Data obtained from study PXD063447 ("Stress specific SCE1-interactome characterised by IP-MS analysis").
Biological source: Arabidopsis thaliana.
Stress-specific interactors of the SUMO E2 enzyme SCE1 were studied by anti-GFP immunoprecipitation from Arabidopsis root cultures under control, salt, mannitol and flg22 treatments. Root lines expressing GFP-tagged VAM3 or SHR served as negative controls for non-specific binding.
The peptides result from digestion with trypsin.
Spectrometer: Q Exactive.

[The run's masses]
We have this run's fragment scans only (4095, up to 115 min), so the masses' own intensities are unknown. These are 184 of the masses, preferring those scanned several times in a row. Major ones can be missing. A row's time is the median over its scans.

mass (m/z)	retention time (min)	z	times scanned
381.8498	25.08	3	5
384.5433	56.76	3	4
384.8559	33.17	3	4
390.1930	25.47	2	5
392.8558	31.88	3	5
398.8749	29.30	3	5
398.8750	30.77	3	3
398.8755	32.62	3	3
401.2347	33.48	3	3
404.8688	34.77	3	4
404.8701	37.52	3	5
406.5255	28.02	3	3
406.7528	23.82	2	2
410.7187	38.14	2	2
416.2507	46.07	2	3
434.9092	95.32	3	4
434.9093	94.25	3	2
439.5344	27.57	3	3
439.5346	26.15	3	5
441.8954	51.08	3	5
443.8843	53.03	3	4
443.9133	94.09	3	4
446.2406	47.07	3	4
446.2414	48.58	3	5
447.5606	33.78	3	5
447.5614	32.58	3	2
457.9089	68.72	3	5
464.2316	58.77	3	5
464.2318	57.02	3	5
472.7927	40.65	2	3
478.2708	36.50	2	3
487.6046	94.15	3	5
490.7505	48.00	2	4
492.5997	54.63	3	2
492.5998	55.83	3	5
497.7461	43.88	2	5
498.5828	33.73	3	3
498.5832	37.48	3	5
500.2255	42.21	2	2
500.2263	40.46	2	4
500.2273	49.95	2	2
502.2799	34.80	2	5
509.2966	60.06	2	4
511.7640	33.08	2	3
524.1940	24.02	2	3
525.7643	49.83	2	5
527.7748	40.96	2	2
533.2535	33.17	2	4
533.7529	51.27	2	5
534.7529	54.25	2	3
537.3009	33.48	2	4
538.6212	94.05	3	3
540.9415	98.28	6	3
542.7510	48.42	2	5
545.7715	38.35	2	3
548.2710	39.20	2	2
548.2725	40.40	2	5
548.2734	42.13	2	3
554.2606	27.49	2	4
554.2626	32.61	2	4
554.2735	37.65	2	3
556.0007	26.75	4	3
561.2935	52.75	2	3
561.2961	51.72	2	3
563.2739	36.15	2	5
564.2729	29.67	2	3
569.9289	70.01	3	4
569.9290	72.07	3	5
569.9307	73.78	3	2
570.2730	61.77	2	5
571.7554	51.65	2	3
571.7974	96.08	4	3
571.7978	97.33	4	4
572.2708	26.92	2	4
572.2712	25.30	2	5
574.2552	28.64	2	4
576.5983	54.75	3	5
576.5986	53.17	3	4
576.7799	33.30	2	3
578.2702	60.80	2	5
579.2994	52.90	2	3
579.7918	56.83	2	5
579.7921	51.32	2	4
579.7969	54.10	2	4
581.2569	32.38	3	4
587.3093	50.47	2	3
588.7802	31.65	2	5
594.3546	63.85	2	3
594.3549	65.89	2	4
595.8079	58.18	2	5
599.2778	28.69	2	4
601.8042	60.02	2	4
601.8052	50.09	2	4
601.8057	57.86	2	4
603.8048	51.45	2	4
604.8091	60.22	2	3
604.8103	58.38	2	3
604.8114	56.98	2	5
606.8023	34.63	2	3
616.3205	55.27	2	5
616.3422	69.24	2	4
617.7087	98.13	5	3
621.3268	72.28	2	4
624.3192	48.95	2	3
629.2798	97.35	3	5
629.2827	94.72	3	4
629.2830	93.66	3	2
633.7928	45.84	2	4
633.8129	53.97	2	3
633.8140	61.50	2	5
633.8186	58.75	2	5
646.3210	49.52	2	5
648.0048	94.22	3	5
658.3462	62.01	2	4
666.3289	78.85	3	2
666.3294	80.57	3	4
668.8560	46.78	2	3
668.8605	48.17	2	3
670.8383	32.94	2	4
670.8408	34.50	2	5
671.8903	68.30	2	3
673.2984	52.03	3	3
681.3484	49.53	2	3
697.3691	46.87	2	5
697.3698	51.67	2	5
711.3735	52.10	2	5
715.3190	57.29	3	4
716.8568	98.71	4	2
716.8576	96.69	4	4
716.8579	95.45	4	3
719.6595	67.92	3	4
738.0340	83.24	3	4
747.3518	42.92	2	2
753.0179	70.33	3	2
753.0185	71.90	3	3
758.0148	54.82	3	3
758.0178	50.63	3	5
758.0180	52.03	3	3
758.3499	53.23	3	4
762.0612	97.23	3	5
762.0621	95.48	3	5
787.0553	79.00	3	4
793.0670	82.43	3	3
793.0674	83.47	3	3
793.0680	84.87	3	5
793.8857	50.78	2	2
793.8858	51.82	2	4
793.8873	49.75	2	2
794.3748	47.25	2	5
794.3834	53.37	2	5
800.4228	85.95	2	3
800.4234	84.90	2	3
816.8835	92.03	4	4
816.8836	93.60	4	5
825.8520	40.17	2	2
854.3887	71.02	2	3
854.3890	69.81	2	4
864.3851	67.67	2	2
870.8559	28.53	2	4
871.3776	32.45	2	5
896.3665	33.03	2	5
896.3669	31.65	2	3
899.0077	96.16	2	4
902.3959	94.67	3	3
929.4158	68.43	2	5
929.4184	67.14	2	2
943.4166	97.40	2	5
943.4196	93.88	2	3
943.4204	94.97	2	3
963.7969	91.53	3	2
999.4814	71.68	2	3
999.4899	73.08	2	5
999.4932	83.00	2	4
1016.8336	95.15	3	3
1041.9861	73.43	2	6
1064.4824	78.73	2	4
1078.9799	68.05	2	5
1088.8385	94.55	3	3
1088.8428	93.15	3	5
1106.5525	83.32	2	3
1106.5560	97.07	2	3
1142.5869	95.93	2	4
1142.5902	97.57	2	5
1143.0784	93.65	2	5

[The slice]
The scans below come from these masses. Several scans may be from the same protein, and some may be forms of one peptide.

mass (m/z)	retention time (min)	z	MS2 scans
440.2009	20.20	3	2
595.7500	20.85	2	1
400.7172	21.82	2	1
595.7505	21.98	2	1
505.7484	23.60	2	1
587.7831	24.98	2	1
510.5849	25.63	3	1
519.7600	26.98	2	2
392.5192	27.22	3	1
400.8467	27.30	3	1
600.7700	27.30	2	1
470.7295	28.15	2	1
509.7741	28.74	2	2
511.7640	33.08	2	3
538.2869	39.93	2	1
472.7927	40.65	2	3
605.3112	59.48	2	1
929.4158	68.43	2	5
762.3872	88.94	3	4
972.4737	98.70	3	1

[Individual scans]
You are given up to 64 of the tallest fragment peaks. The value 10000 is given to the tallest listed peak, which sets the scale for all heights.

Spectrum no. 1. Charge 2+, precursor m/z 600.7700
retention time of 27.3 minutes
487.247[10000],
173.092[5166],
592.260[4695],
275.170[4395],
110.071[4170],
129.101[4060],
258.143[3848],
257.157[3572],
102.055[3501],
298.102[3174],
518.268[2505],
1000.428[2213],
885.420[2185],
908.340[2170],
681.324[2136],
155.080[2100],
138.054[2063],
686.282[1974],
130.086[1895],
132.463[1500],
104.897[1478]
Identified fragments: y2 275.170, y4 487.247, y6 681.324, y8 885.420, y9 1000.428, y1-18 129.101, y1-17 130.086, y2-18 257.157, y2-17 258.143, b3-18 298.102, b9-18 908.340, a1 102.055, a2 173.092, precursor-17^2+ 592.260, H immonium 110.071
Putative peptide: EADGFGHPDQK (99%)
Protein: Terpenoid synthase 25 (TPS25, Q9LIA1)

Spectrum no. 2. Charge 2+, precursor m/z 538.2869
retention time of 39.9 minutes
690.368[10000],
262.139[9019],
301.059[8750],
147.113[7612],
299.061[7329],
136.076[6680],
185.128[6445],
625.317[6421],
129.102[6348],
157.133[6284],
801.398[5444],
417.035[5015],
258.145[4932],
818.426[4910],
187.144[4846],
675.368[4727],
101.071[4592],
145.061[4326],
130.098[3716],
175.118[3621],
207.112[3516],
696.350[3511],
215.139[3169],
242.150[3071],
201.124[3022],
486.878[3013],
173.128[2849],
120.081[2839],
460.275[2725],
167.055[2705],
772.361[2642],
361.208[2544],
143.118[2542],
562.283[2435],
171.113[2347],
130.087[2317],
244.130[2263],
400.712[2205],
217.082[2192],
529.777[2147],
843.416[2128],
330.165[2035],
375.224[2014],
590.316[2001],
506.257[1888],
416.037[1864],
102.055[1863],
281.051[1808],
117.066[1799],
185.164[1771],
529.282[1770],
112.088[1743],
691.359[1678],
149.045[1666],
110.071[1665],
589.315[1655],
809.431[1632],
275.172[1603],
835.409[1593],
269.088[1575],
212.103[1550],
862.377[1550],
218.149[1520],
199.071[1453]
Identified fragments: y1 147.113, y2 262.139, y3 361.208, y4 460.275, y5 589.315, y6 690.368, y7 818.426, b2 145.061, b3 258.145, y1-18 129.102, y1-17 130.087, y2-18 244.130, y7-17 801.398, y7-18^2+ 400.712, a2 117.066, precursor-18^2+ 529.282, precursor-17^2+ 529.777, int. TEV 330.165, Q immonium 101.071, E immonium 102.055
Putative peptide: SGLQTEVVDK (99%)
Protein: Mediator of RNA polymerase II transcription subunit 27 (MED27, Q8RWM3)

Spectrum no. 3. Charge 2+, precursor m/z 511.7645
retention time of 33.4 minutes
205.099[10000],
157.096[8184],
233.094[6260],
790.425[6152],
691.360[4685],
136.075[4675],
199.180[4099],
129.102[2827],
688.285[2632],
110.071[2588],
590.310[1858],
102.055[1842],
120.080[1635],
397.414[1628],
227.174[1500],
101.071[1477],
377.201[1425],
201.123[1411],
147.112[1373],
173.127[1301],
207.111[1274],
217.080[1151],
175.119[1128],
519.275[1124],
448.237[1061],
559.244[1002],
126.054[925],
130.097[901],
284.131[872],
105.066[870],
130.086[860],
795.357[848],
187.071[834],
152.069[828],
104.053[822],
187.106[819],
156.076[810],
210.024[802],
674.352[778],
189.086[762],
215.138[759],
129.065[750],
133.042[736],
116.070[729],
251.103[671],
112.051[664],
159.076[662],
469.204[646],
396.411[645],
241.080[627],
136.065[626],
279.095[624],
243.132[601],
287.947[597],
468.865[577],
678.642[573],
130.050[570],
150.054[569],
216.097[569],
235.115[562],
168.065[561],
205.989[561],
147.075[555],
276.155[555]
Identified fragments: y1 147.112, y2 276.155, y3 377.201, y4 448.237, y5 519.275, y6 590.310, y7 691.360, y8 790.425, b2 233.094, y1-18 129.102, y1-17 130.086, a2 205.099, E immonium 102.055, M immonium 104.053
Putative peptide: TMVTAAATEK (99%)
Protein: Protein SHORT-ROOT (SHR, Q9SZF7)

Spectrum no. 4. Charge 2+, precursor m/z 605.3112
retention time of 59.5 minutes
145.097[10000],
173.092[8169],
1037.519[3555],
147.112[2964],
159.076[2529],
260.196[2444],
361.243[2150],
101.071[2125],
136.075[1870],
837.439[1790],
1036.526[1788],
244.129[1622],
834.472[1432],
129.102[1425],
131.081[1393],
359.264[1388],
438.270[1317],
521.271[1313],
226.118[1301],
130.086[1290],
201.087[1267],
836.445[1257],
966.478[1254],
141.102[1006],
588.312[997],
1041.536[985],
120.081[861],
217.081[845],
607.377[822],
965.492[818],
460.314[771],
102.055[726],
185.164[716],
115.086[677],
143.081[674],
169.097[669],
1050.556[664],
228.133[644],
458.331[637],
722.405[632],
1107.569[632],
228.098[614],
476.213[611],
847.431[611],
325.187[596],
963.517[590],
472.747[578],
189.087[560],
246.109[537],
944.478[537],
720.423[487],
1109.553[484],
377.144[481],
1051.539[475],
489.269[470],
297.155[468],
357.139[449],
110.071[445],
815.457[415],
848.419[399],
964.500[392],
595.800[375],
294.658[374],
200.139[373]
Identified fragments: y1 147.112, y2 260.196, y3 361.243, y4 460.314, y5 607.377, y6 722.405, y7 836.445, y8 965.492, y9 1036.526, y10 1107.569, b2 173.092, b3 244.129, y1-18 129.102, y1-17 130.086, b3-18 226.118, a2 145.097, precursor-18^2+ 595.800, int. AA-28 115.086, int. AA 143.081, int. AE 201.087, int. NDF 377.144, int. NDFV 476.213, E immonium 102.055, F immonium 120.081, y7 isotope 837.439, y9 isotope 1037.519
Putative peptide: TAAENDFVTLK at M+1 (90%)
Protein: Keratin, type II cytoskeletal 2 epidermal (KRT2, P35908, Homo sapiens) (or a close relative), a common contaminant

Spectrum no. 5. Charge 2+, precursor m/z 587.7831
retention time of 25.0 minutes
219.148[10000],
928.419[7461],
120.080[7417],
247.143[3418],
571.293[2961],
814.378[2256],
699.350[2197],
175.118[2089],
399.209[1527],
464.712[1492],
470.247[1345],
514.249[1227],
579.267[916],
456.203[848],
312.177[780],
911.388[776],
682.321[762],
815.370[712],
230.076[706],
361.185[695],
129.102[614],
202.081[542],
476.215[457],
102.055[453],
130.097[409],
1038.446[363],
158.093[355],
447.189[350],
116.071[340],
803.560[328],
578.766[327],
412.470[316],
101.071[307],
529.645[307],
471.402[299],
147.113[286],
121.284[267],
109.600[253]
Identified fragments: y1 175.118, y2 312.177, y3 399.209, y4 470.247, y5 571.293, y6 699.350, y7 814.378, y8 928.419, y8^2+ 464.712, y9^2+ 514.249, b2 247.143, b3 361.185, b4 476.215, y1-17 158.093, y6-17 682.321, y8-17 911.388, y8-17^2+ 456.203, a2 219.148, precursor-17^2+ 579.267, int. ND-28 202.081, int. ND 230.076, Q immonium 101.071, F immonium 120.080, y7 isotope 815.370
Putative peptide: FVNDQTASHR (99%)
Protein: Protein SHORT-ROOT (SHR, Q9SZF7)

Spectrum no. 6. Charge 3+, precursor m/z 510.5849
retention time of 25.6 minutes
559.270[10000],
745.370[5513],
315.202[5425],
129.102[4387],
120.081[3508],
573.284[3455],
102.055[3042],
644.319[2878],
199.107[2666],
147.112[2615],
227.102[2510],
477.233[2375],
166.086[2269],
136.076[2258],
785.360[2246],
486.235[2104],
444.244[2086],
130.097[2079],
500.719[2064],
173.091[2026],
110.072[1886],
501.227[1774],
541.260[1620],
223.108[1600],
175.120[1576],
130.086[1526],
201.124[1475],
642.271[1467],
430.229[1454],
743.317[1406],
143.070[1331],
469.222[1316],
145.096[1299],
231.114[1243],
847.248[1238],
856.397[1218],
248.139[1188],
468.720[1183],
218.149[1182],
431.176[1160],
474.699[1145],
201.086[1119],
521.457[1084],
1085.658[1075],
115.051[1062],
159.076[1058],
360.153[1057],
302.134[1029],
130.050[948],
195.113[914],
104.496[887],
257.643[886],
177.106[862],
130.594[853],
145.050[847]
Identified fragments: y1 147.112, y2 218.149, y3 315.202, y4 444.244, y5 573.284, y6 644.319, y7 745.370, y9^2+ 486.235, b4 430.229, b5 559.270, b7 785.360, y1-18 129.102, y1-17 130.086, y2-17 201.124, y8-18 856.397, y9-18^2+ 477.233, b5-18 541.260, int. TA-28 145.096, int. TA 173.091, int. EP-28 199.107, int. EA 201.086, int. EP 227.102, int. TEA 302.134, int. TEAE 431.176, E immonium 102.055
Putative peptide: KTEAEPETAEEPAK (99%)
Protein: Probable nucleolar protein 5-1 (NOP5-1, O04658)

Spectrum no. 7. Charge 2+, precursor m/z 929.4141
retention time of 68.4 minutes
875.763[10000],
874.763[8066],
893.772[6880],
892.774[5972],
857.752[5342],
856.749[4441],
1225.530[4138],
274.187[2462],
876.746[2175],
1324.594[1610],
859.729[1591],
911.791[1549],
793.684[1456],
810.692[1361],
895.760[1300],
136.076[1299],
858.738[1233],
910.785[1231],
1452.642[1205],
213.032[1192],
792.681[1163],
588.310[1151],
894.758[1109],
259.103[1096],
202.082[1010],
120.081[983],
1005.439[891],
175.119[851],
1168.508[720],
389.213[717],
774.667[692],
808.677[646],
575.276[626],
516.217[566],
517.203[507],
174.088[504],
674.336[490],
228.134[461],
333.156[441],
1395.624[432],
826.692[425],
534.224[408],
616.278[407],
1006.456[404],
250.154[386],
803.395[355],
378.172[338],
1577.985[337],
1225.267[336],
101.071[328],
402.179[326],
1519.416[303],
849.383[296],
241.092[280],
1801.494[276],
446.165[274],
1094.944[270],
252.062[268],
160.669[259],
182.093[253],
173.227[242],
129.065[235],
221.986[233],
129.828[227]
Identified fragments: y1 175.119, y2 274.187, y3 389.213, y5 575.276, y6 674.336, y7 803.395, y9 1005.439, y10 1168.508, y11 1225.530, y12 1324.594, y13 1395.624, y14 1452.642, b2 202.082, b3 259.103, b6 534.224, b3-18 241.092, b5-17 446.165, b6-18 516.217, b6-17 517.203, b7-17 616.278, a2 174.088, int. GAV 228.134, int. GFGA 333.156, F immonium 120.081, Y immonium 136.076, y9 isotope 1006.456
Putative peptide: NSGFGAVGYSDEVADDVR (99%)
Protein: Protein SHORT-ROOT (SHR, Q9SZF7)

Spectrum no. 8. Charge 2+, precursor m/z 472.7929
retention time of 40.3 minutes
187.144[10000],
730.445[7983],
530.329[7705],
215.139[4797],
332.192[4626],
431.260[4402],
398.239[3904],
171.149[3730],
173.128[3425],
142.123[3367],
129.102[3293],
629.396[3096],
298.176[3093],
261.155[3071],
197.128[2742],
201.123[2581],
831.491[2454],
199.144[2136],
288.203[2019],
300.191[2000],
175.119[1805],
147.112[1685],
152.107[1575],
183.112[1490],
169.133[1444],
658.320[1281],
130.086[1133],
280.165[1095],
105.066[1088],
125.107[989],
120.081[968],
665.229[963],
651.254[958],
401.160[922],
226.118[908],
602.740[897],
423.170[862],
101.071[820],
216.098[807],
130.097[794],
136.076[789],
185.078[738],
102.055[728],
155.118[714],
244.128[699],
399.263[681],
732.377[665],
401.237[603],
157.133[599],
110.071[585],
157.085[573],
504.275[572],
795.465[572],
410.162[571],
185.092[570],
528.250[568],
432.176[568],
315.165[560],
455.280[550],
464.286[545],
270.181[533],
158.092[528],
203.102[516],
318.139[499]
Identified fragments: y1 147.112, y2 261.155, y3 332.192, y4 431.260, y5 530.329, y6 629.396, y7 730.445, y8 831.491, b2 215.139, y1-18 129.102, y1-17 130.086, y2-17 244.128, y3-17 315.165, b2-18 197.128, b3-18 298.176, a2 187.144, int. VV-28 171.149, int. TV-28 173.128, int. TV-18 183.112, int. TT-18 185.092, int. VV 199.144, int. TV 201.123, int. TT 203.102, int. VVA 270.181, int. TVV 300.191, int. TVVV 399.263, int. TTVV 401.237
Putative peptide: LTTVVVANK (99%)
Protein: Protein SHORT-ROOT (SHR, Q9SZF7)

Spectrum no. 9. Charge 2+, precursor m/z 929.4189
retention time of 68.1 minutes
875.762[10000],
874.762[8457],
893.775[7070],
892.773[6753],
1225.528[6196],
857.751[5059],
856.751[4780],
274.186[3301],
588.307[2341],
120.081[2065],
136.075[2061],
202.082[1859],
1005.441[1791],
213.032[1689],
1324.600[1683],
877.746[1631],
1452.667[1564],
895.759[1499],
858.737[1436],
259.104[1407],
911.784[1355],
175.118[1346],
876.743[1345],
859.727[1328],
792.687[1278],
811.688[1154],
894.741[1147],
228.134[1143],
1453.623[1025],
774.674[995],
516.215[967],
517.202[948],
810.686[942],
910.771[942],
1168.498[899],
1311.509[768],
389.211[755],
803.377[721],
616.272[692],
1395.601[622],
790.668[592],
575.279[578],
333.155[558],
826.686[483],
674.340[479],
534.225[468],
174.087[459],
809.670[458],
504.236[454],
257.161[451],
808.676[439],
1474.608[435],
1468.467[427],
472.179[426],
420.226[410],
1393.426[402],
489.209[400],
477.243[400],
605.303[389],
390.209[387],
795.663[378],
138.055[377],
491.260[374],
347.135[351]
The same precursor as scan 7 and at about the same time. Shared peaks include scan 7's y6, y7, y9, y10, y11, y12, y13 and y14.
Identified fragments: y1 175.118, y2 274.186, y3 389.211, y4 504.236, y5 575.279, y6 674.340, y7 803.377, y9 1005.441, y10 1168.498, y11 1225.528, y12 1324.600, y13 1395.601, y14 1452.667, b2 202.082, b3 259.104, b6 534.225, y2-17 257.161, b6-18 516.215, b6-17 517.202, b7-17 616.272, a2 174.087, int. GAV 228.134, int. GFGA 333.155, F immonium 120.081, Y immonium 136.075, y3 isotope 390.209
Putative peptide: NSGFGAVGYSDEVADDVR (99%)
Protein: Protein SHORT-ROOT (SHR, Q9SZF7)

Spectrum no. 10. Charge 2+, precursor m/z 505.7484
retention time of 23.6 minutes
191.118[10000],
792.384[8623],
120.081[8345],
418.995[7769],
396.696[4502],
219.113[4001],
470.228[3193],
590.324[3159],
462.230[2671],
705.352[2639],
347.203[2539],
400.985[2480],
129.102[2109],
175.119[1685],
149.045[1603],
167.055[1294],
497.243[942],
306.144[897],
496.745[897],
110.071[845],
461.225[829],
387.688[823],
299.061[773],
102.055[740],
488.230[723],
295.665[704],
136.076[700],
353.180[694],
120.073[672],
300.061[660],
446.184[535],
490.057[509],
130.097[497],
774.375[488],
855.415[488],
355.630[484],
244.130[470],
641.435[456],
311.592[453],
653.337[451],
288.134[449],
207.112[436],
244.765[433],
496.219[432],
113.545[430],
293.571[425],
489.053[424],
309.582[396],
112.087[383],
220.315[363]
Identified fragments: y1 175.119, y3 347.203, y4 462.230, y5 590.324, y5^2+ 295.665, y6 705.352, y6^2+ 353.180, y7 792.384, y7^2+ 396.696, y8^2+ 470.228, b2 219.113, b3 306.144, y7-18 774.375, y7-18^2+ 387.688, y8-18^2+ 461.225, b3-18 288.134, a2 191.118, precursor-18^2+ 496.745, int. DK 244.130, int. SDKD 446.184, R-17 immonium 112.087, F immonium 120.081, precursor-18^2+ isotope 497.243
Putative peptide: AFSDKDTAR (99%)
Protein: Protein SHORT-ROOT (SHR, Q9SZF7)

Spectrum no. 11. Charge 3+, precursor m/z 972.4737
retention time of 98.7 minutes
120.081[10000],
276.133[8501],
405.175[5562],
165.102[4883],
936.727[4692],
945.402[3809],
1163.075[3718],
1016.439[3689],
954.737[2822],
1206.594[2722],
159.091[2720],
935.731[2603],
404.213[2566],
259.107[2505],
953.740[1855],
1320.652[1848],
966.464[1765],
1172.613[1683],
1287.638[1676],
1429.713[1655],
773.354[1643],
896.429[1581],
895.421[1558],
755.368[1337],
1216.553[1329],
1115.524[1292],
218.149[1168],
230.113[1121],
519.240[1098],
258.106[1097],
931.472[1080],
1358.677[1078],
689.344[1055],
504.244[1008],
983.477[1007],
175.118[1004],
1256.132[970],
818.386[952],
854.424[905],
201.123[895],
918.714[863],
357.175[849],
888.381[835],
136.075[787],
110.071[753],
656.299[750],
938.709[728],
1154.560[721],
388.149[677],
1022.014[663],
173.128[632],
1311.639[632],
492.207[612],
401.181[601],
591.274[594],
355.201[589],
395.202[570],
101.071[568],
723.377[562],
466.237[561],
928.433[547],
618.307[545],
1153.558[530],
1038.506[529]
Identified fragments: y2 218.149, y4 404.213, y5 519.240, y6 618.307, y7 689.344, y8 818.386, y9 931.472, y9^2+ 466.237, y12 1172.613, y13 1287.638, y14 1358.677, y15 1429.713, y23^2+ 1163.075, y24^2+ 1206.594, y25^2+ 1256.132, y26^2+ 1320.652, b2 276.133, b3 405.175, b4 504.244, b5 591.274, y2-17 201.123, y8-17^2+ 401.181, y26-18^2+ 1311.639, b2-17 259.107, b3-17 388.149, precursor-18^3+ 966.464, int. QE-28 230.113, int. QE 258.106, int. QEV 357.175, Q immonium 101.071, H immonium 110.071, F immonium 120.081, W immonium 159.091
Putative peptide: FQEVSPWATFGHVAAN[Deamidated]GAILEAVDGEAK (99%)
Protein: Protein SHORT-ROOT (SHR, Q9SZF7)

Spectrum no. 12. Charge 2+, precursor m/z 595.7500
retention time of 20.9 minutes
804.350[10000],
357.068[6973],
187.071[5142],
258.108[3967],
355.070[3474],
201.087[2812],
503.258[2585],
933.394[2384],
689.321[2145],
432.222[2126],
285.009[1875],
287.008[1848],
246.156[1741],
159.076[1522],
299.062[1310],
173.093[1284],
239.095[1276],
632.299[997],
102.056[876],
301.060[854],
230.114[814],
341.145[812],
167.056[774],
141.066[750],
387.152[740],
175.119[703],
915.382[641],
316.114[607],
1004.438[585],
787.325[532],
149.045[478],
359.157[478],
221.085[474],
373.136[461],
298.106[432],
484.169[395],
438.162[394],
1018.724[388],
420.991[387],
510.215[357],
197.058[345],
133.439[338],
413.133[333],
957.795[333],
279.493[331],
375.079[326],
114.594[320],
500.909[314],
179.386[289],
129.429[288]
Identified fragments: y1 175.119, y2 246.156, y4 432.222, y5 503.258, y6 632.299, y7 689.321, y8 804.350, y9 933.394, y10 1004.438, b2 187.071, b3 258.108, b4 387.152, y8-17 787.325, y9-18 915.382, b5-18 484.169, a2 159.076, a3 230.114, a4 359.157, int. AE-28 173.093, int. AE 201.087, int. DAE-18 298.106, int. DAE 316.114, int. AEN[Deamidated]G 373.136, E immonium 102.056
Putative peptide: ADAEN[Deamidated]GEAGEAR (40%)
Protein: H/ACA ribonucleoprotein complex subunit 4 (CBF5, Q9LD90), if the peptide is right

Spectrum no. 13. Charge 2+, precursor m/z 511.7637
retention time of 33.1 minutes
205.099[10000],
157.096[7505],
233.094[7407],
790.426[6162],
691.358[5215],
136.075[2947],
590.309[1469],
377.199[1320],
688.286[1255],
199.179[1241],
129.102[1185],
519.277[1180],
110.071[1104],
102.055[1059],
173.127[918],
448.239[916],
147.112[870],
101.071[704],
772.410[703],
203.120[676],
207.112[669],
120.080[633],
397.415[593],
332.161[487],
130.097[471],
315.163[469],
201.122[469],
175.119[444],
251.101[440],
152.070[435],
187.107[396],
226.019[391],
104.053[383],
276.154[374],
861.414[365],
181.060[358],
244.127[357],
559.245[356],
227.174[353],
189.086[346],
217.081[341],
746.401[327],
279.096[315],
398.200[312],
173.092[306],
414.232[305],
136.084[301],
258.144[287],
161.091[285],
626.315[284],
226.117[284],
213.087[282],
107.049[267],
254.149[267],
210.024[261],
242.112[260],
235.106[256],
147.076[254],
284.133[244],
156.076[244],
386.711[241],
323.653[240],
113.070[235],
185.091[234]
The same precursor as scan 3 and at about the same time. Recurring here: that scan's y1, y2, y3, y4, y5, y6, y7 and y8.
Identified fragments: y1 147.112, y2 276.154, y3 377.199, y4 448.239, y5 519.277, y6 590.309, y7 691.358, y8 790.426, b2 233.094, b3 332.161, y1-18 129.102, y2-18 258.144, y8-18 772.410, y8-18^2+ 386.711, a2 205.099, int. TA 173.092, int. VT-28 173.127, int. VT 201.122, int. TAA-18 226.117, int. TAA 244.127, int. TAAA 315.163, E immonium 102.055, M immonium 104.053
Putative peptide: TMVTAAATEK (99%)
Protein: Protein SHORT-ROOT (SHR, Q9SZF7)

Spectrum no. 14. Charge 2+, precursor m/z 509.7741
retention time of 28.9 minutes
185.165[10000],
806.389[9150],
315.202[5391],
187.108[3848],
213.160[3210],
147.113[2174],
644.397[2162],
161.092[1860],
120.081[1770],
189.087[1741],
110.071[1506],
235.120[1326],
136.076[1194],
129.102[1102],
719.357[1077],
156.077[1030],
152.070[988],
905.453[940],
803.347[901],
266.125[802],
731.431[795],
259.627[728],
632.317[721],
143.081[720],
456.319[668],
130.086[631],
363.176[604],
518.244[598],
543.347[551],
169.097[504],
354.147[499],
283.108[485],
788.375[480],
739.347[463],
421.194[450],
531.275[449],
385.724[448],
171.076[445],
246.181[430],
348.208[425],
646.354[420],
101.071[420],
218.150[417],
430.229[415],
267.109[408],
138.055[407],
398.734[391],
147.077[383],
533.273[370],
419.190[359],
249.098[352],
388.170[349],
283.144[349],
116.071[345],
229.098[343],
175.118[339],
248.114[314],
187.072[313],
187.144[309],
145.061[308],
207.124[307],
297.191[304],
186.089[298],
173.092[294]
Identified fragments: y1 147.113, y2 218.150, y3 315.202, y4 430.229, y5 531.275, y6 632.317, y7 719.357, y8 806.389, y9 905.453, b2 213.160, y1-18 129.102, y1-17 130.086, y3-18 297.191, y8-18 788.375, a2 185.165, int. ST-28 161.092, int. PA 169.097, int. ST-18 171.076, int. VS 187.108, int. ST 189.087
Putative peptide: LVSSTTDPAK (99%)
Protein: Transcription initiation factor TFIID subunit 2 (TAF2, Q8LPF0)

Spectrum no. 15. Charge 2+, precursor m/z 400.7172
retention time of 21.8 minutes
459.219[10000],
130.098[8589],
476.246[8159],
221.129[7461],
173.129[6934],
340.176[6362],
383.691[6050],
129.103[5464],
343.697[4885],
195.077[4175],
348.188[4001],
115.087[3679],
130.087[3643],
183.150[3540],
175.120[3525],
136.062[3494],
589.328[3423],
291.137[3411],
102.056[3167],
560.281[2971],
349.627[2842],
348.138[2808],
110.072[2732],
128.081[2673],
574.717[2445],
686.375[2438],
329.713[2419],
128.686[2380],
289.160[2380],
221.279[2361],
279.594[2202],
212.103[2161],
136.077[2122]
Identified fragments: y4 348.188, y5 476.246, y6 589.328, y7 686.375, y7^2+ 343.697, b2 212.103, y1-18 129.103, y1-17 130.087, y5-17 459.219, b2-17 195.077
Putative peptide: NPIQGGSK (99%)
Protein: Phospholipase D alpha 1 (PLDALPHA1, Q38882)

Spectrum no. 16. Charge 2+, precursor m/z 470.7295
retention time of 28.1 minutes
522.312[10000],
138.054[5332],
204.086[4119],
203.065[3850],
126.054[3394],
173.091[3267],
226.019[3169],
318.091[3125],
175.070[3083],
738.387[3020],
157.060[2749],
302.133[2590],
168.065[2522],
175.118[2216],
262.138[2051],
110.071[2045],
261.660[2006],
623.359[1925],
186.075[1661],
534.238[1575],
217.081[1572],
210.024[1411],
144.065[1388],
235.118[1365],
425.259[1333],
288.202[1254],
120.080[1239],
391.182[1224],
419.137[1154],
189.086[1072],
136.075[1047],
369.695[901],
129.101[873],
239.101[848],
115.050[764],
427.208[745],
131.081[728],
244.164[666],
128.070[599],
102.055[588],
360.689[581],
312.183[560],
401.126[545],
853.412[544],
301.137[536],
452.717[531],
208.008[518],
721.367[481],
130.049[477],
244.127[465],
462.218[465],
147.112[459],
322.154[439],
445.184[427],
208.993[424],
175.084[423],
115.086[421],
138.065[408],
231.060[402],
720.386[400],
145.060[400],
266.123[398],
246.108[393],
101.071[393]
Identified fragments: y1 175.118, y2 288.202, y3 425.259, y4 522.312, y4^2+ 261.660, y5 623.359, y5^2+ 312.183, y6 738.387, y6^2+ 369.695, y7 853.412, y7^2+ 427.208, b2 203.065, b3 318.091, b4 419.137, y6-18^2+ 360.689, b4-18 401.126, a2 175.070, int. DT-28 189.086, int. DT 217.081, int. DD 231.060, int. PH 235.118, H immonium 110.071
Putative peptide: SDDTPHLR (99%)
Protein: Protein SHORT-ROOT (SHR, Q9SZF7)

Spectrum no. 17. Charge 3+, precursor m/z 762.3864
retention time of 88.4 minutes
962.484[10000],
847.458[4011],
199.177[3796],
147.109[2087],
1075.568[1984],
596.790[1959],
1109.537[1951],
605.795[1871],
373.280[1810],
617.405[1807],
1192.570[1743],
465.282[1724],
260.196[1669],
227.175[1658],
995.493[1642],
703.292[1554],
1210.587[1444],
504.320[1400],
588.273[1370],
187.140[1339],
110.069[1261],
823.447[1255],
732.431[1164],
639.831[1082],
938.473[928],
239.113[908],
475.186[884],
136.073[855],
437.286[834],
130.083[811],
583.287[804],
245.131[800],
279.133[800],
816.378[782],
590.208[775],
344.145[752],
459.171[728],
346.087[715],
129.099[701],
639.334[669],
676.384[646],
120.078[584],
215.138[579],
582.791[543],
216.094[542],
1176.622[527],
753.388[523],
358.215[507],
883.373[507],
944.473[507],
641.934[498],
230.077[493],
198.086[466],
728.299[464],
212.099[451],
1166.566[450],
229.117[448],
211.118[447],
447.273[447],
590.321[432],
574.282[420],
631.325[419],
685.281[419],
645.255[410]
Identified fragments: y1 147.109, y1-18 129.099, y1-17 130.083
Putative peptide: [Acetyl]-MADLDVPPQVSQSKTRDLDK (55%)
Protein: NEDD8-activating enzyme E1 catalytic subunit (AN1_LOCUS22710, A0A654G2D3), if the peptide is right

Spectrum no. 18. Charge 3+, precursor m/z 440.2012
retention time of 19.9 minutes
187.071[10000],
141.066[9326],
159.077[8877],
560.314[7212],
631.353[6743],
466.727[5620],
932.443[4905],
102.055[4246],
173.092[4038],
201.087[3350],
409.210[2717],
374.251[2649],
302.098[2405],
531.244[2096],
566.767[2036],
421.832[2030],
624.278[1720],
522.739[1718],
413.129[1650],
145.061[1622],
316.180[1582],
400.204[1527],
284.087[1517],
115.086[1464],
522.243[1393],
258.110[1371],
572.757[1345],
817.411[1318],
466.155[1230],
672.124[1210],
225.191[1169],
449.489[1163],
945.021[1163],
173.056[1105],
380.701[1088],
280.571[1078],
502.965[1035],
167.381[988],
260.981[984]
Identified fragments: y3 374.251, y5 560.314, y6 631.353, y6^2+ 316.180, y7^2+ 380.701, y8 817.411, y8^2+ 409.210, y9 932.443, y9^2+ 466.727, y10^2+ 531.244, y11^2+ 566.767, y12^2+ 624.278, b2 187.071, b3 258.110, y8-18^2+ 400.204, y10-18^2+ 522.243, y10-17^2+ 522.739, a2 159.077, int. N[Deamidated]G-28 145.061, int. N[Deamidated]G 173.056, int. AE-28 173.092, int. AE 201.087, int. EN[Deamidated]G-18 284.087, int. EN[Deamidated]G 302.098, E immonium 102.055
Putative peptide: ADAEN[Deamidated]GEAGEARK (99%)
Protein: H/ACA ribonucleoprotein complex subunit 4 (CBF5, Q9LD90)

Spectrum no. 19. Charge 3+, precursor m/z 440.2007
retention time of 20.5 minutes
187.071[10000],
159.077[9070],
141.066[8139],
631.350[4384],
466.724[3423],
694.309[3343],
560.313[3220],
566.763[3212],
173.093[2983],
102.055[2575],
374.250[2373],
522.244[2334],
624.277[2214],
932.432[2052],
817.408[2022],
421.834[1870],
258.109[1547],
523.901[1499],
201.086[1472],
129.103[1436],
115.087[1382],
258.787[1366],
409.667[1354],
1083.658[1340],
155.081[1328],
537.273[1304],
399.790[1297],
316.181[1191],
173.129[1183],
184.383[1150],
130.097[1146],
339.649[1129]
Identified fragments: b3 258.109, y1-18 129.103, y9-18^2+ 522.244, E immonium 102.055
Putative peptide: GAEDNGEERVDK (55%)
Protein: Protein SOSEKI 5 (SOK5, Q9FJF5), if the peptide is right

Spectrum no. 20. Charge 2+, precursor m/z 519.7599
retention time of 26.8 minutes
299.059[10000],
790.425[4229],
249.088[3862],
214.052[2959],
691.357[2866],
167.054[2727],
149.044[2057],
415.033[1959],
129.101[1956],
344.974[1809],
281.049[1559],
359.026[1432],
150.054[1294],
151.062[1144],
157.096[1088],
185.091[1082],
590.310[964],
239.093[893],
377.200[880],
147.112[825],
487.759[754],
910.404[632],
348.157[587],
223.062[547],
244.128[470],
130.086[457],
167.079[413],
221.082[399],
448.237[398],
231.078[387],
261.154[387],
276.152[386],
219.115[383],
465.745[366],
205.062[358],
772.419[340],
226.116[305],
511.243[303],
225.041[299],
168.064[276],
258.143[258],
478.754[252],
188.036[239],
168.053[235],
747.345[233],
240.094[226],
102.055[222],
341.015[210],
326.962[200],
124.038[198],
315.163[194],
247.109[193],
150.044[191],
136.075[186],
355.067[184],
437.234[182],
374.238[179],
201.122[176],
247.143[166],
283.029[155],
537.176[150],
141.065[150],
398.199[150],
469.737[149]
Relative to scan 3, this peptide measures about 15.99 Da heavier. Recurring here: that scan's y1, y2, y3, y4, y6, y7 and y8. Shifted by that mass: scan 3's b2 to 249.088.
Identified fragments: y1 147.112, y2 276.152, y3 377.200, y4 448.237, y6 590.310, y7 691.357, y8 790.425, b2 249.088, b3 348.157, y1-18 129.101, y1-17 130.086, y2-18 258.143, y8-18 772.419, b2-64 185.091, b2-18 231.078, precursor-64^2+ 487.759, precursor-17^2+ 511.243, int. TAA-18 226.116, int. TAA 244.128, int. TAAA 315.163, E immonium 102.055
Putative peptide: TM[Oxidation]VTAAATEK (99%)
Protein: Protein SHORT-ROOT (SHR, Q9SZF7)

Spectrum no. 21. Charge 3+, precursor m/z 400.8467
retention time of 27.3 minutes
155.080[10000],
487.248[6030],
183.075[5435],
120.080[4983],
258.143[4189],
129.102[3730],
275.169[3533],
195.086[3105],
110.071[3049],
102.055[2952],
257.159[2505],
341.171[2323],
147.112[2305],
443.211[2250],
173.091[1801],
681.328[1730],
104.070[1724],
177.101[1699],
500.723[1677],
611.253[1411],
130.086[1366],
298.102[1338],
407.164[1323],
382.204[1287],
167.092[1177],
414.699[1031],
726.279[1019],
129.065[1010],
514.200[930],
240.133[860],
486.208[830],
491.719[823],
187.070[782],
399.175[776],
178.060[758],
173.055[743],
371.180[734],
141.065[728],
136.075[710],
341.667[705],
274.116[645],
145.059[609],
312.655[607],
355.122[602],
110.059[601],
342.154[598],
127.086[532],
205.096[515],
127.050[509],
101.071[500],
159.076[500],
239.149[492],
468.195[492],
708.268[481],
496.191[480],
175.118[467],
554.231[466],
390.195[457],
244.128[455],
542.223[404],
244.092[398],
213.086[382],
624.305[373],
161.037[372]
The same neutral mass as scan 1, in a different charge state and at about the same time. The peaks in common include scan 1's y2, y4 and y6.
Identified fragments: y1 147.112, y2 275.169, y3 390.195, y4 487.248, y4^2+ 244.128, y5 624.305, y5^2+ 312.655, y6 681.328, y6^2+ 341.171, y7^2+ 414.699, y8^2+ 443.211, y9^2+ 500.723, y1-18 129.102, y1-17 130.086, y2-18 257.159, y2-17 258.143, y9-18^2+ 491.719, b2-18 183.075, b3-18 298.102, b4-18 355.122, a1 102.055, a2 173.091, int. DG-28 145.059, int. AD-28 159.076, int. GH-28 167.092, int. DG 173.055, int. GF-28 177.101, int. AD 187.070, int. GH 195.086, int. GF 205.096, int. PD 213.086, int. DQ 244.092, int. FGH 342.154, int. GFGH 399.175, int. GHPD 407.164, Q immonium 101.071, H immonium 110.071, F immonium 120.080, y6^2+ isotope 341.667
Putative peptide: EADGFGHPDQK (99%)
Protein: Terpenoid synthase 25 (TPS25, Q9LIA1)

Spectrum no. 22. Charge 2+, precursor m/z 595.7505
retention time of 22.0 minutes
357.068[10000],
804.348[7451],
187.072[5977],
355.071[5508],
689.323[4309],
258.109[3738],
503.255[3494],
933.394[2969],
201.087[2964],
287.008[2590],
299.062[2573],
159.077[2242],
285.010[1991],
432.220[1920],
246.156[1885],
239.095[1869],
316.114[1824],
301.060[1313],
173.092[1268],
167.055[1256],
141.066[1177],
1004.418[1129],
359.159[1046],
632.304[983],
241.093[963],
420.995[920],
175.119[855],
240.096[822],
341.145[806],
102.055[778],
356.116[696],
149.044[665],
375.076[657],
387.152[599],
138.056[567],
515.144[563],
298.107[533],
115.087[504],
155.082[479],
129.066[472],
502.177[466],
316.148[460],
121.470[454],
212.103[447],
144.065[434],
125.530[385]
Identified fragments: y1 175.119, y2 246.156, y4 432.220, y5 503.255, y6 632.304, y7 689.323, y8 804.348, y9 933.394, y10 1004.418, b2 187.072, b3 258.109, b4 387.152, b5 502.177, b3-18 240.096, a2 159.077, a4 359.159, int. AG 129.066, int. AE-28 173.092, int. AE 201.087, int. DAE-18 298.107, int. DAE 316.114, E immonium 102.055
Putative peptide: ADAEN[Deamidated]GEAGEAR (40%)
Protein: H/ACA ribonucleoprotein complex subunit 4 (CBF5, Q9LD90), if the peptide is right

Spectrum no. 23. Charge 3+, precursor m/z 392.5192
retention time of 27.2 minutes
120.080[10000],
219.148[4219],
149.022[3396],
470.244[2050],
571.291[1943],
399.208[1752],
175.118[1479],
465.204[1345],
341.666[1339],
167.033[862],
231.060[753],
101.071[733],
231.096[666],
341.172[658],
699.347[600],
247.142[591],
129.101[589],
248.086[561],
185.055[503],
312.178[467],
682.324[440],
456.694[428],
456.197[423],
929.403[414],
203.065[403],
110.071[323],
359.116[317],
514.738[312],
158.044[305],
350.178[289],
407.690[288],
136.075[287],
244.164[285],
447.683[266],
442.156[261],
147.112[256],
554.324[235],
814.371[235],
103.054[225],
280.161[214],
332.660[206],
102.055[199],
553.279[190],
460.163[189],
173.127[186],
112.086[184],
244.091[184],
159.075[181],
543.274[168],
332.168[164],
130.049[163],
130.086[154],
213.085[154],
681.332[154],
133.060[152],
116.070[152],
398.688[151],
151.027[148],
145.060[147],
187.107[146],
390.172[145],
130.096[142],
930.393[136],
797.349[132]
Identified fragments: -
Putative peptide: no confident match

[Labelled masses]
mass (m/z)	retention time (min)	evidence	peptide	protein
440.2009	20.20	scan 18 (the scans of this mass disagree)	ADAEN[Deamidated]GEAGEARK	CBF5
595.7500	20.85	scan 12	ADAEN[Deamidated]GEAGEAR (only a guess)	CBF5, if the peptide is right
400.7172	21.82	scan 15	NPIQGGSK	PLDALPHA1
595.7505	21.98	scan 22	ADAEN[Deamidated]GEAGEAR (only a guess)	CBF5, if the peptide is right
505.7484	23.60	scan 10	AFSDKDTAR	SHR
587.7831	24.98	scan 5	FVNDQTASHR	SHR
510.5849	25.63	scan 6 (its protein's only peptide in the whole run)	KTEAEPETAEEPAK	NOP5-1 (rests on one peptide)
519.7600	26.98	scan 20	TM[Oxidation]VTAAATEK	SHR
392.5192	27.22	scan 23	not assigned	-
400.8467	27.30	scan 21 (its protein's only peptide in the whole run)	EADGFGHPDQK	TPS25 (rests on one peptide)
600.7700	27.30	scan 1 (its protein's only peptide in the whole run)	EADGFGHPDQK	TPS25 (rests on one peptide)
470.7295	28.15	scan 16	SDDTPHLR	SHR
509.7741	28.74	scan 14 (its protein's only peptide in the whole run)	LVSSTTDPAK	TAF2 (rests on one peptide)
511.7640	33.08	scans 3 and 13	TMVTAAATEK	SHR
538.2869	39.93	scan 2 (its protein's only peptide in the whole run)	SGLQTEVVDK	MED27 (rests on one peptide)
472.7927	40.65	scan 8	LTTVVVANK	SHR
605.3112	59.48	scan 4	TAAENDFVTLK at M+1	KRT2 of Homo sapiens (or a close relative), a contaminant
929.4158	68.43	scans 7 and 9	NSGFGAVGYSDEVADDVR	SHR
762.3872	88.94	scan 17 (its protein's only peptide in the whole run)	[Acetyl]-MADLDVPPQVSQSKTRDLDK (uncertain)	NEDD8-activating enzyme E1 catalytic subunit (A0A654G2D3), if the peptide is right (rests on one peptide)
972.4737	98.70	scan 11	FQEVSPWATFGHVAAN[Deamidated]GAILEAVDGEAK	SHR

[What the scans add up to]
- Scans 3, 5, 7, 8, 9, 10, 11, 13, 16 and 20: 7 peptides of Protein SHORT-ROOT (SHR, Q9SZF7). These scans cover residues 153-161, 205-214, 228-255, 280-306 and 474-491 of its 531 residues.